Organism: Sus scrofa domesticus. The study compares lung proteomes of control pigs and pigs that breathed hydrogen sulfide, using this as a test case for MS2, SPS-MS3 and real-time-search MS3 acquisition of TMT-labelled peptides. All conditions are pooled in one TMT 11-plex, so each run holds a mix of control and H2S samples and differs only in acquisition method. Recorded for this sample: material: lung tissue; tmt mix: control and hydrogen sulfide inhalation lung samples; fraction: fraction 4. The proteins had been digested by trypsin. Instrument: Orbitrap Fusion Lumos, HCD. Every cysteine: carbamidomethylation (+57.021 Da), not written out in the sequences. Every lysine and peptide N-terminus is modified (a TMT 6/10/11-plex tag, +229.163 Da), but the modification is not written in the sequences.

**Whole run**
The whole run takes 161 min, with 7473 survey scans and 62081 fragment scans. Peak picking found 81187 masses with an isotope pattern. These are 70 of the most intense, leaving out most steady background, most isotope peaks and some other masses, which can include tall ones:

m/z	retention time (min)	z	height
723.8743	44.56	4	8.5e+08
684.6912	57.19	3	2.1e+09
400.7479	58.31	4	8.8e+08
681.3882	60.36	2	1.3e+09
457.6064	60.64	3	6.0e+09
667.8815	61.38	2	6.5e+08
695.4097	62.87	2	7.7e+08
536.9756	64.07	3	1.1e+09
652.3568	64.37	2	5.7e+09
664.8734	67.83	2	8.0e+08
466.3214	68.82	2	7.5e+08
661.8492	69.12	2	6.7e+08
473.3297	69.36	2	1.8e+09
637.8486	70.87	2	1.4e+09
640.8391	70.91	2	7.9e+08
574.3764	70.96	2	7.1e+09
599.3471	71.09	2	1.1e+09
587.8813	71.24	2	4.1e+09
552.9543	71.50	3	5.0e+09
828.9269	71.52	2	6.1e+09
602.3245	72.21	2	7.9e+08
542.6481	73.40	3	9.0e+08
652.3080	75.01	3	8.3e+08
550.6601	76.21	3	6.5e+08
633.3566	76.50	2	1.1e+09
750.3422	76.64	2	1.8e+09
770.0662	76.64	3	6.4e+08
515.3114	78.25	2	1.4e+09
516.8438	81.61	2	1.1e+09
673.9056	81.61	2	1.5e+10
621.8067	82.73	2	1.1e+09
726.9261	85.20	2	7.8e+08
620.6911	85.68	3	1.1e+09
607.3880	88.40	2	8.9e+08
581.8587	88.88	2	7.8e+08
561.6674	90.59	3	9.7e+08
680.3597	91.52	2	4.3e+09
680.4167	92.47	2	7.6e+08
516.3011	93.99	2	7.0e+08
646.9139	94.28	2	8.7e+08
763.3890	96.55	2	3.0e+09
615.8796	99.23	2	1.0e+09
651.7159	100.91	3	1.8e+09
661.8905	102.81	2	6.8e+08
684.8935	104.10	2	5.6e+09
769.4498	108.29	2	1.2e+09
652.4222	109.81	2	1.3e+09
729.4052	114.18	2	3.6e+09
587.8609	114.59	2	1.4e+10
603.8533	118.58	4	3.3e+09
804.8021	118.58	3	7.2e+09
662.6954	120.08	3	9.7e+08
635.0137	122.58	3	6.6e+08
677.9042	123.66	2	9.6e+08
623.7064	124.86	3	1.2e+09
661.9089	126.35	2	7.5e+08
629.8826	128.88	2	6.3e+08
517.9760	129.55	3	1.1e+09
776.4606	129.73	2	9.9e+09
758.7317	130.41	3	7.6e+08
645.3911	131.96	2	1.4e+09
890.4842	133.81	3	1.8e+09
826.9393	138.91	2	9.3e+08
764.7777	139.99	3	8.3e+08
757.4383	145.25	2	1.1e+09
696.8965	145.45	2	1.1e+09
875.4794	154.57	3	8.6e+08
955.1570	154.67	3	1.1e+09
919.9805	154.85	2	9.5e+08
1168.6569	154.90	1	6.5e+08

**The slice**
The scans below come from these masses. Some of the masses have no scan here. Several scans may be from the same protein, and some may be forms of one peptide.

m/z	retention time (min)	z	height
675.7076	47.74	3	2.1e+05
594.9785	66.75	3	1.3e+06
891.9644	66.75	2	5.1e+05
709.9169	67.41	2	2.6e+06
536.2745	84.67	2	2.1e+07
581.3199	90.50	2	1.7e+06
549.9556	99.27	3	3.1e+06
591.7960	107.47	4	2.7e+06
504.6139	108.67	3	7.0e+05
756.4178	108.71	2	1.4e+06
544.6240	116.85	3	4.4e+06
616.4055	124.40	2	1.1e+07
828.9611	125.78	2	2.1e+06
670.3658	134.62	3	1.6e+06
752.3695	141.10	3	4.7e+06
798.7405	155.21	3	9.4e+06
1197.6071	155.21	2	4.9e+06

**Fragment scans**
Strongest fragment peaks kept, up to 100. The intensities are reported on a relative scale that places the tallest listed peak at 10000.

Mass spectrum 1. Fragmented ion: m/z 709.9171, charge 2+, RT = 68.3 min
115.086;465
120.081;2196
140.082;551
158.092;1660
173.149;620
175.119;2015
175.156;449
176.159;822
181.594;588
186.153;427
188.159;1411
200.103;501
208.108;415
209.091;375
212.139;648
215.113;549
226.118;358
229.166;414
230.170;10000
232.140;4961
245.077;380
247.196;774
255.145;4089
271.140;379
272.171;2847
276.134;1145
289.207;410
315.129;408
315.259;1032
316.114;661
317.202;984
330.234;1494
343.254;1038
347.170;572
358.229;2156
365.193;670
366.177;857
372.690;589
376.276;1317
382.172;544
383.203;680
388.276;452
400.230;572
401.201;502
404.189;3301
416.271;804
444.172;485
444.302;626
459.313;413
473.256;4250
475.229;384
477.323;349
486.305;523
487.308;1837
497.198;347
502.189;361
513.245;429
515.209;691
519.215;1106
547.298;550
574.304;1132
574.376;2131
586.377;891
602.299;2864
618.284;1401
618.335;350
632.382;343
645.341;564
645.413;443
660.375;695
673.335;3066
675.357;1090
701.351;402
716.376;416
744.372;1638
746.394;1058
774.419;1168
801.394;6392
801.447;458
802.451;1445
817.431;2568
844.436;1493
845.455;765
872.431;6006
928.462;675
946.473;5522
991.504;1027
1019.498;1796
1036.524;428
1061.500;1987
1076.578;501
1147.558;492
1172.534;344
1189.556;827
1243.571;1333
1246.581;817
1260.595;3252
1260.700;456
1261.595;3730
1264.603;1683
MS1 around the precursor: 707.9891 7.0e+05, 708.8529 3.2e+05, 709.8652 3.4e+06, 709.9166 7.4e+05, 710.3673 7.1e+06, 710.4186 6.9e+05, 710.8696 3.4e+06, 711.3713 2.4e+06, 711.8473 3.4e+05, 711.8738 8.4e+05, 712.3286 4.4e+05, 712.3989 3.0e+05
Ranking:
1. ITSENAPTK: good
Protein: Pleckstrin homology domain containing A5 (PLEKHA5, A0A4X1VFK2)
Peak identities:
230.170 intact tag
315.259 a1
343.254 b1
376.276 y1
444.302 b2
459.313 y2-18
477.323 y2
574.376 y3
632.382 a4
645.413 y4
660.375 b4
774.419 b5
845.455 b6
1076.578 y8
Looks chimeric with: QDEAAGAFQPR (2+), giving y1 175.119, y2 272.171, y3 400.230, b2 473.256, y4 547.298, b3 602.299, y5 618.335, b4 673.335, y6 675.357, b5 744.372, y7 746.394, b6 801.394, y8 817.431, b7 872.431, y9 946.473, b8 1019.498, y10 1061.500, b9 1147.558

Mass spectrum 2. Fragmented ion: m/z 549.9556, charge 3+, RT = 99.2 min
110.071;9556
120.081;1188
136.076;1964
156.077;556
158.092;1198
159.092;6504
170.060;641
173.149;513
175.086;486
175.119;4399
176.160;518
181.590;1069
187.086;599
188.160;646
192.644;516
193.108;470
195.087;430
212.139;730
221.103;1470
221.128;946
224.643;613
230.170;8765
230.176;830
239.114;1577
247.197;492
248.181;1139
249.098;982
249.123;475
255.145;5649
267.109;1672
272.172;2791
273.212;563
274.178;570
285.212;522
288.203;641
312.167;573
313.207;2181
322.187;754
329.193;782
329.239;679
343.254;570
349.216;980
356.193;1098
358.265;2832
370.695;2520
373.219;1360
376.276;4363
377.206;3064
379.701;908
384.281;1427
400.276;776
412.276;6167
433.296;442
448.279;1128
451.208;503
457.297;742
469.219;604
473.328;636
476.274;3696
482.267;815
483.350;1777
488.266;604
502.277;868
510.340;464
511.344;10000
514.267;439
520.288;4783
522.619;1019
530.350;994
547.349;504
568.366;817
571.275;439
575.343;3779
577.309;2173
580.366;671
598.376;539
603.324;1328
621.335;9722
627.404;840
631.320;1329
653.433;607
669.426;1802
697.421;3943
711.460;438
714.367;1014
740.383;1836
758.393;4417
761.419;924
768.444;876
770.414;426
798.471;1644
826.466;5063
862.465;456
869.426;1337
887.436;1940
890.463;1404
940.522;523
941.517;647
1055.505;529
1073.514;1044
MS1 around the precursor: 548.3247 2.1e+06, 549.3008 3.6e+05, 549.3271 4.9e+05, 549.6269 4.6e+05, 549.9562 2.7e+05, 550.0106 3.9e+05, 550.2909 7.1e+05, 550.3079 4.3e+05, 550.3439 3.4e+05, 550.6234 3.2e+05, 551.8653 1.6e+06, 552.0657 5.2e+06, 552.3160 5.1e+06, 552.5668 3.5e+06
Ranking:
1. M(ox)VVWEHTFTPR: firm
Protein: Nck-associated protein 1 (NCKAP1, A0A8D1MVJ5)
Peak identities:
110.071 immonium H
120.081 immonium F
158.092 y1-17
159.092 immonium W
175.119 y1
221.103 internal HT-18
221.128 internal TF-28
230.170 intact tag
239.114 internal HT
249.098 internal EH-18
249.123 internal TF
255.145 y2-17
267.109 internal EH
272.172 y2
356.193 y3-17
370.695 y6-18^2
373.219 y3
377.206 b1
379.701 y6^2
412.276 b2-64
448.279 a2
476.274 b2
502.277 y4-18
511.344 b3-64
514.267 b6^2
520.288 y4
547.349 a3
575.343 b3
603.324 y5-18
621.335 y5
697.421 b4-64
740.383 y6-18
758.393 y6
761.419 b4
826.466 b5-64
862.465 a5
869.426 y7-18
887.436 y7
890.463 b5
1055.505 y8-18
1073.514 y8

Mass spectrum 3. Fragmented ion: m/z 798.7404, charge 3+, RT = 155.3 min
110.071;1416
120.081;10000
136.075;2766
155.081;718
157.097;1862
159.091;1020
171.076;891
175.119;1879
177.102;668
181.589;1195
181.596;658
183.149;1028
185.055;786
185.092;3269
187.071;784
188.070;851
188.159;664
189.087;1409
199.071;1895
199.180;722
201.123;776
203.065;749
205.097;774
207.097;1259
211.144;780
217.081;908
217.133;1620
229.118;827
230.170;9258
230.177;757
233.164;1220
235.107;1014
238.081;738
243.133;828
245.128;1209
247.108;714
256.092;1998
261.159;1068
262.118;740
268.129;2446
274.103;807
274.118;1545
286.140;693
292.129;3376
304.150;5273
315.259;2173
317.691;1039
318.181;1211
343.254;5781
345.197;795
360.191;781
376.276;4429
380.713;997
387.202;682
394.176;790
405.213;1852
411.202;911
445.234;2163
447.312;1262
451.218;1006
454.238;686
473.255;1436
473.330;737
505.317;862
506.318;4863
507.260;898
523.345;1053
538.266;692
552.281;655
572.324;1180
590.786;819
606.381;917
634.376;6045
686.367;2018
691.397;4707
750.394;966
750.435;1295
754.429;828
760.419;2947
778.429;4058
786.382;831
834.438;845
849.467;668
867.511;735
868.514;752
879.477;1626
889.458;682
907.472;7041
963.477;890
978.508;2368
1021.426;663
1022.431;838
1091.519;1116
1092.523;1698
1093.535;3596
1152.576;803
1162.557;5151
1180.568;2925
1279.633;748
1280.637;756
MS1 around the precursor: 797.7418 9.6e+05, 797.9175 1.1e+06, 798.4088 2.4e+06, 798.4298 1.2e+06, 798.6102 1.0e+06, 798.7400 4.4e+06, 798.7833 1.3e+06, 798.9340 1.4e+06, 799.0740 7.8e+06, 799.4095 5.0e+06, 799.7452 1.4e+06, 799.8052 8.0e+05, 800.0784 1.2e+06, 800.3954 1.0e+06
Ranking:
1. IYQGSEADSVFSGFLIFPST: firm
Protein: Complement C1q subcomponent subunit A (C1QA, Q69DL0)
Peak identities:
120.081 immonium F
136.075 immonium Y
157.097 internal PS-28
177.102 internal GF-28
185.055 internal DS-18
185.092 internal PS
187.071 internal AD
189.087 y2-18
199.071 internal SE-18
203.065 internal DS
205.097 internal GF
207.097 y2
217.081 internal SE
217.133 internal FP-28
230.170 intact tag
233.164 internal FL-28
235.107 internal FS
245.128 internal FP
256.092 internal GSE-18
261.159 internal FL
274.103 internal GSE
286.140 y3-18
292.129 internal YQ
304.150 y3
315.259 a1
318.181 internal GFL
343.254 b1
405.213 internal SGFL
451.218 y4
506.318 b2
606.381 a3
634.376 b3
691.397 b4
750.435 a5
760.419 b5-18
778.429 b5
879.477 a6
889.458 b6-18
907.472 b6
978.508 b7
1093.535 b8
1152.576 a9
1162.557 b9-18
1180.568 b9
1279.633 b10
1280.637 b10 13C

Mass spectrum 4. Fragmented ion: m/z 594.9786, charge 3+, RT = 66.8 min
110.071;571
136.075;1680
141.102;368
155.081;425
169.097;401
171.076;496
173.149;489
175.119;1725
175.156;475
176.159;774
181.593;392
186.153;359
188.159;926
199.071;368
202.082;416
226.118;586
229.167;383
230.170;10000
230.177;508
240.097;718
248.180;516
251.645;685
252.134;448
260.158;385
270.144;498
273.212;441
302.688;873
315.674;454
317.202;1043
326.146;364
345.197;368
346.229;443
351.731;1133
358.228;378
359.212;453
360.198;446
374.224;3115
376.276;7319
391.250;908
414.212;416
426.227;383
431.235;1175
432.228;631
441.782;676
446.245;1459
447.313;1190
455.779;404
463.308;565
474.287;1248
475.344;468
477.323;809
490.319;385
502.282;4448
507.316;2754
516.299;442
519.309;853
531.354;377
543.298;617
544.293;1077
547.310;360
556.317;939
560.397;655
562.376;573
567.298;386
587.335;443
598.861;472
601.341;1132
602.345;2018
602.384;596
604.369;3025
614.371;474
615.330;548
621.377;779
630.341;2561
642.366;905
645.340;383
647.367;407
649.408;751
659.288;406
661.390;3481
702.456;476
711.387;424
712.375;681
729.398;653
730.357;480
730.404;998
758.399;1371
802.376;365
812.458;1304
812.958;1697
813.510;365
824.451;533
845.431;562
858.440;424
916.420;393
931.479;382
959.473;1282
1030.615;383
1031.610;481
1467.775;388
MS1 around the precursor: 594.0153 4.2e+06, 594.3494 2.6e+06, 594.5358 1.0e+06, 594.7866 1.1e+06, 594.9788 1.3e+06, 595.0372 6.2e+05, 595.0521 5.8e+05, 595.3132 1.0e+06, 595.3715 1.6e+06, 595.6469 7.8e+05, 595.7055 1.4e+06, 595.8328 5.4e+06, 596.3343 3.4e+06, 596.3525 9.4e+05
Ranking:
1. SEPVSEM(ox)ESSVK: good
Protein: Pleckstrin homology domain containing A5 (PLEKHA5, A0A4X1VFK2)
Peak identities:
230.170 intact tag
317.202 b1
376.276 y1
414.212 y9^3
446.245 b2
475.344 y2
543.298 b3
562.376 y3
614.371 a4
642.366 b4
649.408 y4
711.387 b5-18
729.398 b5
858.440 b6

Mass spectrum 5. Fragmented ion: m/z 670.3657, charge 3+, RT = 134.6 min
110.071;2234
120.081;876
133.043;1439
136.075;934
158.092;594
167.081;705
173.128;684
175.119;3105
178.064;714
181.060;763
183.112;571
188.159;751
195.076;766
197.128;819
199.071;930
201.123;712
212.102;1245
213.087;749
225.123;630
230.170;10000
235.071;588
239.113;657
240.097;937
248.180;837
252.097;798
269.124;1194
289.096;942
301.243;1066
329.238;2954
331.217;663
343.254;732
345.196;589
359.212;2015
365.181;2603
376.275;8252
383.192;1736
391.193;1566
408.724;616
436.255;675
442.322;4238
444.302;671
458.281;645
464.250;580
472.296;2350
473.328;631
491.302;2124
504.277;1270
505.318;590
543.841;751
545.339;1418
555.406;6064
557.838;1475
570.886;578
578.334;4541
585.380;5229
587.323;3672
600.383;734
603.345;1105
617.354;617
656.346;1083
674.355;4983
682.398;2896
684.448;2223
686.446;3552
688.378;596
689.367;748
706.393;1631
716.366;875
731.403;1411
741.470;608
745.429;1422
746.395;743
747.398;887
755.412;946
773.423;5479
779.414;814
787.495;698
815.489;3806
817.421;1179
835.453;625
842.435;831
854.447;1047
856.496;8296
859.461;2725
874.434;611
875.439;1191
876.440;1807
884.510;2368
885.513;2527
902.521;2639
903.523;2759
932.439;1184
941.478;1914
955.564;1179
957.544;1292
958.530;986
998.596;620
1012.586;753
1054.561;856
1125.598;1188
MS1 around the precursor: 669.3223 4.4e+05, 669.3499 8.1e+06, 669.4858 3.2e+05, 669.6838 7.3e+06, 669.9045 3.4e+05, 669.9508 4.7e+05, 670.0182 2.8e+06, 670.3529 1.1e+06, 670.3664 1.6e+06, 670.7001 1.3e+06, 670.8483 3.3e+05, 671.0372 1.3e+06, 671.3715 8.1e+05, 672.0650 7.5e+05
Ranking:
1. VILMESLCQQSDK: firm
Protein: Cytospin-A (SPECC1L, A0A8D1QGC9)
Peak identities:
133.043 immonium C(cam)
230.170 intact tag
301.243 a1
329.238 b1
376.275 y1
408.724 y5-18^2
442.322 b2
491.302 y2
555.406 b3
578.334 y3
686.446 b4
688.378 y4-18
689.367 y4-17
706.393 y4
787.495 a5
815.489 b5
817.421 y5-17
884.510 b6-18
885.513 b6-18 13C
902.521 b6
903.523 b6 13C

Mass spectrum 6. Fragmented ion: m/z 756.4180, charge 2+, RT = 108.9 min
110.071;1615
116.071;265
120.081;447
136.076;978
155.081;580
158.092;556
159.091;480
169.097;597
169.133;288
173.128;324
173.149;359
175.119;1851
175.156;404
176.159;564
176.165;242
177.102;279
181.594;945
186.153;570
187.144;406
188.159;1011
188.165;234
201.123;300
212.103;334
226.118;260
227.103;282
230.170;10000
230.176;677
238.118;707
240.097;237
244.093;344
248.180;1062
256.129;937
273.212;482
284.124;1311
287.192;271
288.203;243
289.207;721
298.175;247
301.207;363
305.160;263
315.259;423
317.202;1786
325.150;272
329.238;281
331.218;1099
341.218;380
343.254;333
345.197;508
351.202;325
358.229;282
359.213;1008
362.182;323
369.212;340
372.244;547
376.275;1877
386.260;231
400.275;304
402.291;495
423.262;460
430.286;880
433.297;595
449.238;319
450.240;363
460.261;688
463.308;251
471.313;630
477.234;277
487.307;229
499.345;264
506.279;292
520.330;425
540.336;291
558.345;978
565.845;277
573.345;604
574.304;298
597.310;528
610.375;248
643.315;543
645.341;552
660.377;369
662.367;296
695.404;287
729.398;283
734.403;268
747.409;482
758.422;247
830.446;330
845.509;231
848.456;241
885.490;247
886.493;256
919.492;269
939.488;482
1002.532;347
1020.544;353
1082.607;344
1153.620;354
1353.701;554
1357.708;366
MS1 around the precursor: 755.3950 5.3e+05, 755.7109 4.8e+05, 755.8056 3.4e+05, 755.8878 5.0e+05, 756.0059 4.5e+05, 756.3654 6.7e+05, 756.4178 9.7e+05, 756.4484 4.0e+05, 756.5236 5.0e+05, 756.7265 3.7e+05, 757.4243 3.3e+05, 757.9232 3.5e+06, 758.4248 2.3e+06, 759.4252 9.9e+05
Ranking:
1. ETISSTATLGFR: firm
Protein: Kinase (A0A8D0MY80)
Peak identities:
120.081 immonium F
158.092 y1-17
175.119 y1
230.170 intact tag
305.160 y2-17
331.218 a1
359.213 b1
362.182 y3-17
460.261 b2
573.345 b3
660.377 b4
729.398 b5-18
747.409 b5
830.446 b6-18
848.456 b6
919.492 b7
939.488 y9
1002.532 b8-18
1020.544 b8
1153.620 y11

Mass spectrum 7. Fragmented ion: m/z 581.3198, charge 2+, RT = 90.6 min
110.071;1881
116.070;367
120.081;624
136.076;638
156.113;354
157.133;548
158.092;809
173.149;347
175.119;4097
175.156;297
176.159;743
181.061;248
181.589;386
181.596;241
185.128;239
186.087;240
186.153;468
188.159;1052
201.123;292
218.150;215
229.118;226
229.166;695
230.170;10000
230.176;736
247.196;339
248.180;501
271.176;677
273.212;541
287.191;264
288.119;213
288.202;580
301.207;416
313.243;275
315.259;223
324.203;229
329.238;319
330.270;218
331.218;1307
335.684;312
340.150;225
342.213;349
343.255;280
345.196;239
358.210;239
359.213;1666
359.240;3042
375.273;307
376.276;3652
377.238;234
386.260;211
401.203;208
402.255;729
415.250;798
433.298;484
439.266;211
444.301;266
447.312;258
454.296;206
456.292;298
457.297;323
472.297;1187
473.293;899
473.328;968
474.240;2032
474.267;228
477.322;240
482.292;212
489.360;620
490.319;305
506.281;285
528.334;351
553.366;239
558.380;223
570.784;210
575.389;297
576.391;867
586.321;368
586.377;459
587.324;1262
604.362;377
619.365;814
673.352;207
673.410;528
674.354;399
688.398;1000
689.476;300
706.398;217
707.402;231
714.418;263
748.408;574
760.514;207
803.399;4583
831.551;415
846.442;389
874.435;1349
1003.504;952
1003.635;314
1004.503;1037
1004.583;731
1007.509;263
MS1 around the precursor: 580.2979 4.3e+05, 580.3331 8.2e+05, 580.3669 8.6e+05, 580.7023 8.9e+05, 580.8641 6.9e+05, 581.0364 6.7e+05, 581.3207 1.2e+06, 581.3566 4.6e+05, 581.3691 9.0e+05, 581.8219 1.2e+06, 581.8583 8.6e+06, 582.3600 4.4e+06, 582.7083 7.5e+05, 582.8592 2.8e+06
Ranking:
1. EDLTDAIR: firm
Protein: Endosome-lysosome associated apoptosis and autophagy regulator family member 2 (A0A8D1QPI8)
Peak identities:
158.092 y1-17
175.119 y1
230.170 intact tag
271.176 y2-17
288.119 internal TDA
288.202 y2
331.218 a1
342.213 y3-17
359.213 b1
359.240 y3
401.203 internal LTDA
474.240 b2
474.267 y4
587.324 b3
688.398 y6
803.399 b5
846.442 a6
874.435 b6

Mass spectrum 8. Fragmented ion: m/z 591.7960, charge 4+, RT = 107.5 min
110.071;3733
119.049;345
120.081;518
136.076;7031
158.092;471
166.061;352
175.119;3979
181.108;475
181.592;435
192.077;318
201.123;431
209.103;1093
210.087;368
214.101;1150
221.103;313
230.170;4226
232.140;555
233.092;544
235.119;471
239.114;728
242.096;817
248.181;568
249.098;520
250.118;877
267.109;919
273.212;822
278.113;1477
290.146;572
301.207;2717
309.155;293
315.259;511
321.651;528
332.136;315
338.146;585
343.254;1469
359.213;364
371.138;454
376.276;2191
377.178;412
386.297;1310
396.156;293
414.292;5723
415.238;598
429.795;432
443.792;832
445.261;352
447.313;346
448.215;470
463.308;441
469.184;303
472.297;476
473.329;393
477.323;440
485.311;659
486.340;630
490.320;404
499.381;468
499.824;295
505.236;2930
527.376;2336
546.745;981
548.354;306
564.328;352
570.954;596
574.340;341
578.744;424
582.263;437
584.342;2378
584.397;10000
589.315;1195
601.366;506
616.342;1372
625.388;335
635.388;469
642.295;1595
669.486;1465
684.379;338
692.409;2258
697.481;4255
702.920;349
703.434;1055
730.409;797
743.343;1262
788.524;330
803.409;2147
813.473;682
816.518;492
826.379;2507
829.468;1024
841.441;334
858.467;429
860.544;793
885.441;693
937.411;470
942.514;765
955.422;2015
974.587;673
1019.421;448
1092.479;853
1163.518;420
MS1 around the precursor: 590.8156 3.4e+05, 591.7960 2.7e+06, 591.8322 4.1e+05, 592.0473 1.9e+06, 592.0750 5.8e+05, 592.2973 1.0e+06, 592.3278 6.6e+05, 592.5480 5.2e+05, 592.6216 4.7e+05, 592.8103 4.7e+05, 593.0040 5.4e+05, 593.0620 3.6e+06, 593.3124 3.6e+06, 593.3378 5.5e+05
Ranking:
1. AIIGLYNYAHEM(ox)THGASDR: firm
Protein: Nck-associated protein 1 (NCKAP1, A0A8D1MVJ5)
Peak identities:
110.071 immonium H
136.076 immonium Y
158.092 y1-17
175.119 y1
181.108 internal AH-28
209.103 internal AH
221.103 internal TH-18
230.170 intact tag
239.114 internal TH
249.098 internal HE-18
250.118 internal YN-28
267.109 internal HE
273.212 a1
278.113 internal YN
290.146 y2
301.207 b1
321.651 y6^2
338.146 internal AHE
377.178 y3
386.297 a2
414.292 b2
448.215 y4
499.381 a3
505.236 y5
527.376 b3
546.745 y10-64^2
578.744 y10^2
584.397 b4
642.295 y6
669.486 a5
697.481 b5
743.343 y7
826.379 y8-64
860.544 b6
955.422 y9-64
974.587 b7
1019.421 y9
1092.479 y10-64
1163.518 y11-64

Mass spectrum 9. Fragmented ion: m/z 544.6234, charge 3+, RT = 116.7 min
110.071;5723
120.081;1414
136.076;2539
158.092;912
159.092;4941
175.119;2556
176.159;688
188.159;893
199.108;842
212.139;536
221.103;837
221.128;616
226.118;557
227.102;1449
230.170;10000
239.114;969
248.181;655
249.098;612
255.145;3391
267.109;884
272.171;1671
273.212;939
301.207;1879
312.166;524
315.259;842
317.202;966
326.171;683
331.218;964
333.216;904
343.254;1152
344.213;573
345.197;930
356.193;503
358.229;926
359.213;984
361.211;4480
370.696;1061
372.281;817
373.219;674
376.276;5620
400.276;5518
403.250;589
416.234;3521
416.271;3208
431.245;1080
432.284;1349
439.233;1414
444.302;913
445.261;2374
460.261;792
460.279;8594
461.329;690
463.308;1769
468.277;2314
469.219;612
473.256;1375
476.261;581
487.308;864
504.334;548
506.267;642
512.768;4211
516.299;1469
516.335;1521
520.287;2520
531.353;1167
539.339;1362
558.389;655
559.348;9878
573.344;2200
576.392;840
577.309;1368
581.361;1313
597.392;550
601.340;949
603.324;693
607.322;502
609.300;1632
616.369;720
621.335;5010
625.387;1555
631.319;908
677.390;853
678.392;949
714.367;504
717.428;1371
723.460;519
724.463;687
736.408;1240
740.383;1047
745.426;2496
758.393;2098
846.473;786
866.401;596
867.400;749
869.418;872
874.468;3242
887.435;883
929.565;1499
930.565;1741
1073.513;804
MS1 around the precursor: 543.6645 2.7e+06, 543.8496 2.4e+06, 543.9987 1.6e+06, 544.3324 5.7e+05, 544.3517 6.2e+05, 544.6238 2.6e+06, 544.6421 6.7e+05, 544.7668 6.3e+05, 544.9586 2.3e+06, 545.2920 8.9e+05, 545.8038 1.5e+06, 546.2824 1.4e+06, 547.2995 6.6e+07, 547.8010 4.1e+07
Against scan 2, the neutral mass is about 16.00 Da lighter. Recurring here: that scan's y1, y2, y3, y4, y5, y6, y7 and y8. Shifted by that mass: scan 2's b1 to 361.211, b2 to 460.279, b3 to 559.348, b4 to 745.426, b5 to 874.468.
Ranking:
1. MVVWEHTFTPR: firm
Protein: Nck-associated protein 1 (NCKAP1, A0A8D1MVJ5)
Peak identities:
110.071 immonium H
120.081 immonium F
158.092 y1-17
159.092 immonium W
175.119 y1
199.108 internal TP
221.103 internal HT-18
230.170 intact tag
239.114 internal HT
249.098 internal EH-18
255.145 y2-17
267.109 internal EH
272.171 y2
333.216 a1
356.193 y3-17
361.211 b1
370.696 y6-18^2
373.219 y3
432.284 a2
460.279 b2
506.267 b6^2
520.287 y4
531.353 a3
559.348 b3
603.324 y5-18
621.335 y5
717.428 a4
740.383 y6-18
745.426 b4
758.393 y6
846.473 a5
869.418 y7-18
874.468 b5
887.435 y7
1073.513 y8

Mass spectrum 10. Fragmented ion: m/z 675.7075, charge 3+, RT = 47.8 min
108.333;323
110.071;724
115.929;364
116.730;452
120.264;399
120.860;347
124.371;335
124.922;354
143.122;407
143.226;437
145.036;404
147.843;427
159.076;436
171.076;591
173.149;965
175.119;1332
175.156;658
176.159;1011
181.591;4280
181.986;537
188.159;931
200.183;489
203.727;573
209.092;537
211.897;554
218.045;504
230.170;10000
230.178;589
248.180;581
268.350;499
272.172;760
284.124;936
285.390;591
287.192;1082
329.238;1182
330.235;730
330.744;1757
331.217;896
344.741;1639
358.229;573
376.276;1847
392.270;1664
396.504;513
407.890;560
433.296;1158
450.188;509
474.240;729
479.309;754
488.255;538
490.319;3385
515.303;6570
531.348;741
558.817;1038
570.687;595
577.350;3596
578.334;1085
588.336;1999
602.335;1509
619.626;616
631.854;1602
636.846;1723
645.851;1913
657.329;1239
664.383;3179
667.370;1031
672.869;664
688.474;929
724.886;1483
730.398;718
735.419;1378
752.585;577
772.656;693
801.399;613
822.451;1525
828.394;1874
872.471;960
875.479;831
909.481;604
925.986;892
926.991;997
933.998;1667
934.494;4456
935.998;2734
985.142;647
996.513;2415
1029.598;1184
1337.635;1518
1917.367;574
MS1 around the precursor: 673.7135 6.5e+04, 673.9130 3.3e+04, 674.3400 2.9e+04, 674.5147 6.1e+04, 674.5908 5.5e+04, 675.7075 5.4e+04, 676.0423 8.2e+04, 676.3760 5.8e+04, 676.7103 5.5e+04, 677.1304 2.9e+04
Ranking:
1. TKPEN(deam)SSSASSGGK: firm
Protein: Cytospin-A (SPECC1L, A0A8D1QGC9)
Peak identities:
230.170 intact tag
331.217 b1
344.741 b2^2
376.276 y1
433.296 y2
490.319 y3
515.303 b5^2
558.817 b6^2
577.350 y4
602.335 b7^2
636.846 b8-18^2
645.851 b8^2
664.383 y5
688.474 b2
724.886 b10^2
735.419 y6
822.451 y7
909.481 y8
996.513 y9
1029.598 b5
1337.635 y12

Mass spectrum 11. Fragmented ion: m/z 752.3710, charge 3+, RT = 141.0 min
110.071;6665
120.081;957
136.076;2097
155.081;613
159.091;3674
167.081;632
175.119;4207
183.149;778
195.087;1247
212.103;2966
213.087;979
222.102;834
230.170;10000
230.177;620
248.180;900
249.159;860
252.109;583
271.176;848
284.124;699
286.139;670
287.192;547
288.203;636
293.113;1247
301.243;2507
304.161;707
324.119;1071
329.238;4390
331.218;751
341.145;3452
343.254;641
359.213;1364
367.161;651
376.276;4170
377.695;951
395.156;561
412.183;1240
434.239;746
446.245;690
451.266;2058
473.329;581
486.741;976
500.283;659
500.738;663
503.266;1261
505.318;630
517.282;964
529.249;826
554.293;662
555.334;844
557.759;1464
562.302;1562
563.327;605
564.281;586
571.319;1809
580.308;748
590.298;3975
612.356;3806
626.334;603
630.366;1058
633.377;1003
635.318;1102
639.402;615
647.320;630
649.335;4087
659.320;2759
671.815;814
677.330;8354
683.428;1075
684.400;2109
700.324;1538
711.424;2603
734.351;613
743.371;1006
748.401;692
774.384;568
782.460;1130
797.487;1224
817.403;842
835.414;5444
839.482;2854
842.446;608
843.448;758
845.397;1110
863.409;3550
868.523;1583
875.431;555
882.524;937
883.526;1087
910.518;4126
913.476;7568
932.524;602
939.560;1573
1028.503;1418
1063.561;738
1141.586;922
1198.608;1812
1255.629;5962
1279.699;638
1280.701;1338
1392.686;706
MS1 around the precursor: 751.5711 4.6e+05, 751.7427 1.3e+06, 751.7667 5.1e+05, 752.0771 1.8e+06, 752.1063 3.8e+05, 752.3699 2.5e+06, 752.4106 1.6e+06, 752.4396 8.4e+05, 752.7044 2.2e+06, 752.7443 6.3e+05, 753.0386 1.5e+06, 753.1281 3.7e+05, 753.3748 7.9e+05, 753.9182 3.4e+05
Ranking:
1. ESGSSWHGGLDGLYEYLR: firm
Protein: Aldehyde dehydrogenase domain-containing protein (A0A4X1VYZ8)
Peak identities:
110.071 immonium H
136.076 immonium Y
159.091 immonium W
175.119 y1
195.087 internal HG
230.170 intact tag
252.109 internal HGG
271.176 y2-17
286.139 internal GLD
288.203 y2
293.113 internal YE
331.218 a1
359.213 b1
434.239 y3-17
446.245 b2
451.266 y3
500.738 b7^2
503.266 b3
529.249 b8^2
557.759 b9^2
562.302 y4-18
580.308 y4
590.298 b4
649.335 a5
659.320 b5-18
671.815 b11^2
677.330 b5
700.324 b12^2
743.371 y5
835.414 a6
845.397 b6-18
863.409 b6
913.476 y7
1028.503 y8
1141.586 y9
1198.608 y10
1255.629 y11
1392.686 y12

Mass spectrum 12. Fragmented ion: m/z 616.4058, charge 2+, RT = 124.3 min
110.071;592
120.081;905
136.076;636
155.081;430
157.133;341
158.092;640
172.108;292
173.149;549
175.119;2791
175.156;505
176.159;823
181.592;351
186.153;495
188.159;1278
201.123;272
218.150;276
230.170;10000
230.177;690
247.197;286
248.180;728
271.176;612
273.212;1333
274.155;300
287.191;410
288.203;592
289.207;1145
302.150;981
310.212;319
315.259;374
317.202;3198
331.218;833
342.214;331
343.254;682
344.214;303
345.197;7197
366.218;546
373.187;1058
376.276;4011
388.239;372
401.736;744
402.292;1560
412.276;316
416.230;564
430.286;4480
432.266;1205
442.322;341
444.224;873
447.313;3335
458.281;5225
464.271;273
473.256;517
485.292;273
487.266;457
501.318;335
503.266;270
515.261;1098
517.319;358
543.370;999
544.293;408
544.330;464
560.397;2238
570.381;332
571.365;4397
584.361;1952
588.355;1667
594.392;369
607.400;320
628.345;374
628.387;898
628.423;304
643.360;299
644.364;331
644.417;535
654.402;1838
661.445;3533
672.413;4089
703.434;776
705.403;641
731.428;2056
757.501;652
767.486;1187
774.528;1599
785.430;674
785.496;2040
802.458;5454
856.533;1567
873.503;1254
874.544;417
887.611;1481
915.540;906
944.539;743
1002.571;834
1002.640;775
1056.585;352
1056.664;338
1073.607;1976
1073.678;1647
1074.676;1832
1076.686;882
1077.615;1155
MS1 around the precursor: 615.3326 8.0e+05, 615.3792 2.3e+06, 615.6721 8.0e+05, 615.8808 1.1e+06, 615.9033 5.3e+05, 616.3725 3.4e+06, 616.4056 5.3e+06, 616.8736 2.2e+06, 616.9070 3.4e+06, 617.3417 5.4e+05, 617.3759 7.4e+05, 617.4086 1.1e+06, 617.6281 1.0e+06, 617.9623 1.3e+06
Ranking:
1. DLLTLAK: firm
Protein: Cytospin-A (SPECC1L, A0A8D1QGC9)
Peak identities:
230.170 intact tag
317.202 a1
345.197 b1
376.276 y1
430.286 a2
447.313 y2
458.281 b2
543.370 a3
560.397 y3
571.365 b3
607.400 parent-18^2
644.417 y4-17
654.402 b4-18
661.445 y4
672.413 b4
757.501 y5-17
767.486 b5-18
774.528 y5
785.496 b5
856.533 b6
887.611 y6

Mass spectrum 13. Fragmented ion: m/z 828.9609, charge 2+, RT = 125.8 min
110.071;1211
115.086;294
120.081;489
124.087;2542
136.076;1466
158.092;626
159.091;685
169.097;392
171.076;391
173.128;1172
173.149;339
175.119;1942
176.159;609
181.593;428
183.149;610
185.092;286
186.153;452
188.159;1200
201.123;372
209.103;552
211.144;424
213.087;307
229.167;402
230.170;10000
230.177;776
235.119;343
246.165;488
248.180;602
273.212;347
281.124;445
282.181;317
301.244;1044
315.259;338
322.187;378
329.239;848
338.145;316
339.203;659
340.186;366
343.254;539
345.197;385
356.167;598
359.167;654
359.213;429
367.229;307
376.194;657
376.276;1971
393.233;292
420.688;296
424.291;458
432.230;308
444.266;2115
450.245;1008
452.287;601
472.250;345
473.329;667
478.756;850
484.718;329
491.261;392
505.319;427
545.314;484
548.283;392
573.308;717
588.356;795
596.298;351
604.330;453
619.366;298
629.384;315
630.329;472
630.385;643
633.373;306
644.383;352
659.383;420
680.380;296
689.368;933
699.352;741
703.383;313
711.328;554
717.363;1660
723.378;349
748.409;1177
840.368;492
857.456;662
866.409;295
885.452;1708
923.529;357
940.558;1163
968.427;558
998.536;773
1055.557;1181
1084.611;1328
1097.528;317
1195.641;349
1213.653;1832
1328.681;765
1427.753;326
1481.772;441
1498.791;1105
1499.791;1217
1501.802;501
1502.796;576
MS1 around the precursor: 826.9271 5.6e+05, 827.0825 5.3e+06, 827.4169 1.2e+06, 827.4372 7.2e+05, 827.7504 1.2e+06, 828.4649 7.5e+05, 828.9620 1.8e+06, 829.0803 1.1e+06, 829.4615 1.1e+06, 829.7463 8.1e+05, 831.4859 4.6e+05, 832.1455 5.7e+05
Ranking:
1. VDEGSPALGLLGGSR: firm
Protein: Kinase (A0A8D0MY80)
Peak identities:
158.092 y1-17
175.119 y1
230.170 intact tag
282.181 internal PAL
301.244 a1
329.239 b1
339.203 internal PALG
359.167 y4-17
376.194 y4
444.266 b2
452.287 internal PALGL
472.250 y5-17
545.314 a3
573.308 b3
630.329 b4
659.383 y7
689.368 a5
699.352 b5-18
717.363 b5
857.456 a7
885.452 b7
923.529 y10-17
940.558 y10
998.536 b8
1055.557 b9
1084.611 y12
1195.641 y13-18
1213.653 y13
1328.681 y14

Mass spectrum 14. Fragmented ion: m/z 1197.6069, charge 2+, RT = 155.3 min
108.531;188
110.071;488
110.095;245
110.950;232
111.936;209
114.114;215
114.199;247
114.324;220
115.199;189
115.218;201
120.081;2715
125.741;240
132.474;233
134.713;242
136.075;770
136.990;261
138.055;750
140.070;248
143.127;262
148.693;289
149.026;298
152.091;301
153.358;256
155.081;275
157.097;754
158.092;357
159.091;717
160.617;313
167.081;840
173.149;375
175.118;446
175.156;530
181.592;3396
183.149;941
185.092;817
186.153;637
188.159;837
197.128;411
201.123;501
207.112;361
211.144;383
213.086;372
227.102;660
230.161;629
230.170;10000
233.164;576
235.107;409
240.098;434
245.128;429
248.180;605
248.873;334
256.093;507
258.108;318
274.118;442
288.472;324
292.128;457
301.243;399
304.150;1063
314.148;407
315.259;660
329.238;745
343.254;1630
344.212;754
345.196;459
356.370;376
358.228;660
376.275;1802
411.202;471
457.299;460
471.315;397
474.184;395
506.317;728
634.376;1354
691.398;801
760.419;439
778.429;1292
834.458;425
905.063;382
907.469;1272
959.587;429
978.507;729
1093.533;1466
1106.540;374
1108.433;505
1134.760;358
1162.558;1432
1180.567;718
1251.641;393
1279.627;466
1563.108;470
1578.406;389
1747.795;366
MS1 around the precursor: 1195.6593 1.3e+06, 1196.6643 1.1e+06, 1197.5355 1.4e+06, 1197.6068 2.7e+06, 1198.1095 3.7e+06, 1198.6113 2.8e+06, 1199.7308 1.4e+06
The same neutral mass as scan 3, in a different charge state and at about the same time. Recurring here: that scan's b4, b5, b6, b7, b8, b9, b10 and y3.
Ranking:
1. IYQGSEADSVFSGFLIFPST: firm
Protein: Complement C1q subcomponent subunit A (C1QA, Q69DL0)
Peak identities:
120.081 immonium F
136.075 immonium Y
230.170 intact tag
274.118 internal FSG-18
292.128 internal FSG
304.150 y3
315.259 a1
343.254 b1
506.317 b2
634.376 b3
691.398 b4
760.419 b5-18
778.429 b5
907.469 b6
978.507 b7
1093.533 b8
1162.558 b9-18
1180.567 b9
1251.641 a10
1279.627 b10

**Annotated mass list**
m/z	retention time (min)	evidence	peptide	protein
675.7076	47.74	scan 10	TKPEN(deam)SSSASSGGK	SPECC1L
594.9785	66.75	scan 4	SEPVSEM(ox)ESSVK	PLEKHA5
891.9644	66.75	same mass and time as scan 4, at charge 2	SEPVSEM(ox)ESSVK	PLEKHA5
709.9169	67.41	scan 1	ITSENAPTK	PLEKHA5
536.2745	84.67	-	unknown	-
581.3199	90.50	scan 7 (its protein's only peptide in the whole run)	EDLTDAIR	Endosome-lysosome associated apoptosis and autophagy regulator family member 2 (A0A8D1QPI8) (rests on one peptide)
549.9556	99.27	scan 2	M(ox)VVWEHTFTPR	NCKAP1
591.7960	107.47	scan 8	AIIGLYNYAHEM(ox)THGASDR	NCKAP1
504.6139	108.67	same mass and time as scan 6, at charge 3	ETISSTATLGFR	Kinase (A0A8D0MY80)
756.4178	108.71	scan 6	ETISSTATLGFR	Kinase (A0A8D0MY80)
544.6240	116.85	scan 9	MVVWEHTFTPR	NCKAP1
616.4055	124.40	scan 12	DLLTLAK	SPECC1L
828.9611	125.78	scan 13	VDEGSPALGLLGGSR	Kinase (A0A8D0MY80)
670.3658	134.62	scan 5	VILMESLCQQSDK	SPECC1L
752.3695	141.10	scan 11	ESGSSWHGGLDGLYEYLR	Aldehyde dehydrogenase domain-containing protein (A0A4X1VYZ8)
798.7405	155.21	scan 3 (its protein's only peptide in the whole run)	IYQGSEADSVFSGFLIFPST	C1QA (rests on one peptide)
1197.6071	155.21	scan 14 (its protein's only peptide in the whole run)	IYQGSEADSVFSGFLIFPST	C1QA (rests on one peptide)

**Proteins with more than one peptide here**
- Scans 1 and 4: 2 peptides of Pleckstrin homology domain containing A5 (PLEKHA5, A0A4X1VFK2). These scans cover residues 335-343 and 1043-1054 of its 1331 residues.
- Scans 2, 8 and 9: 2 peptides of Nck-associated protein 1 (NCKAP1, A0A8D1MVJ5). These scans cover residues 155-173 and 695-705 of its 1136 residues.
- Scans 5, 10 and 12: 3 peptides of Cytospin-A (SPECC1L, A0A8D1QGC9). These scans cover residues 26-39, 187-193 and 444-456 of its 1118 residues.
- Scans 6 and 13: 2 peptides of Kinase (A0A8D0MY80). These scans cover residues 521-535 and 879-890 of its 953 residues.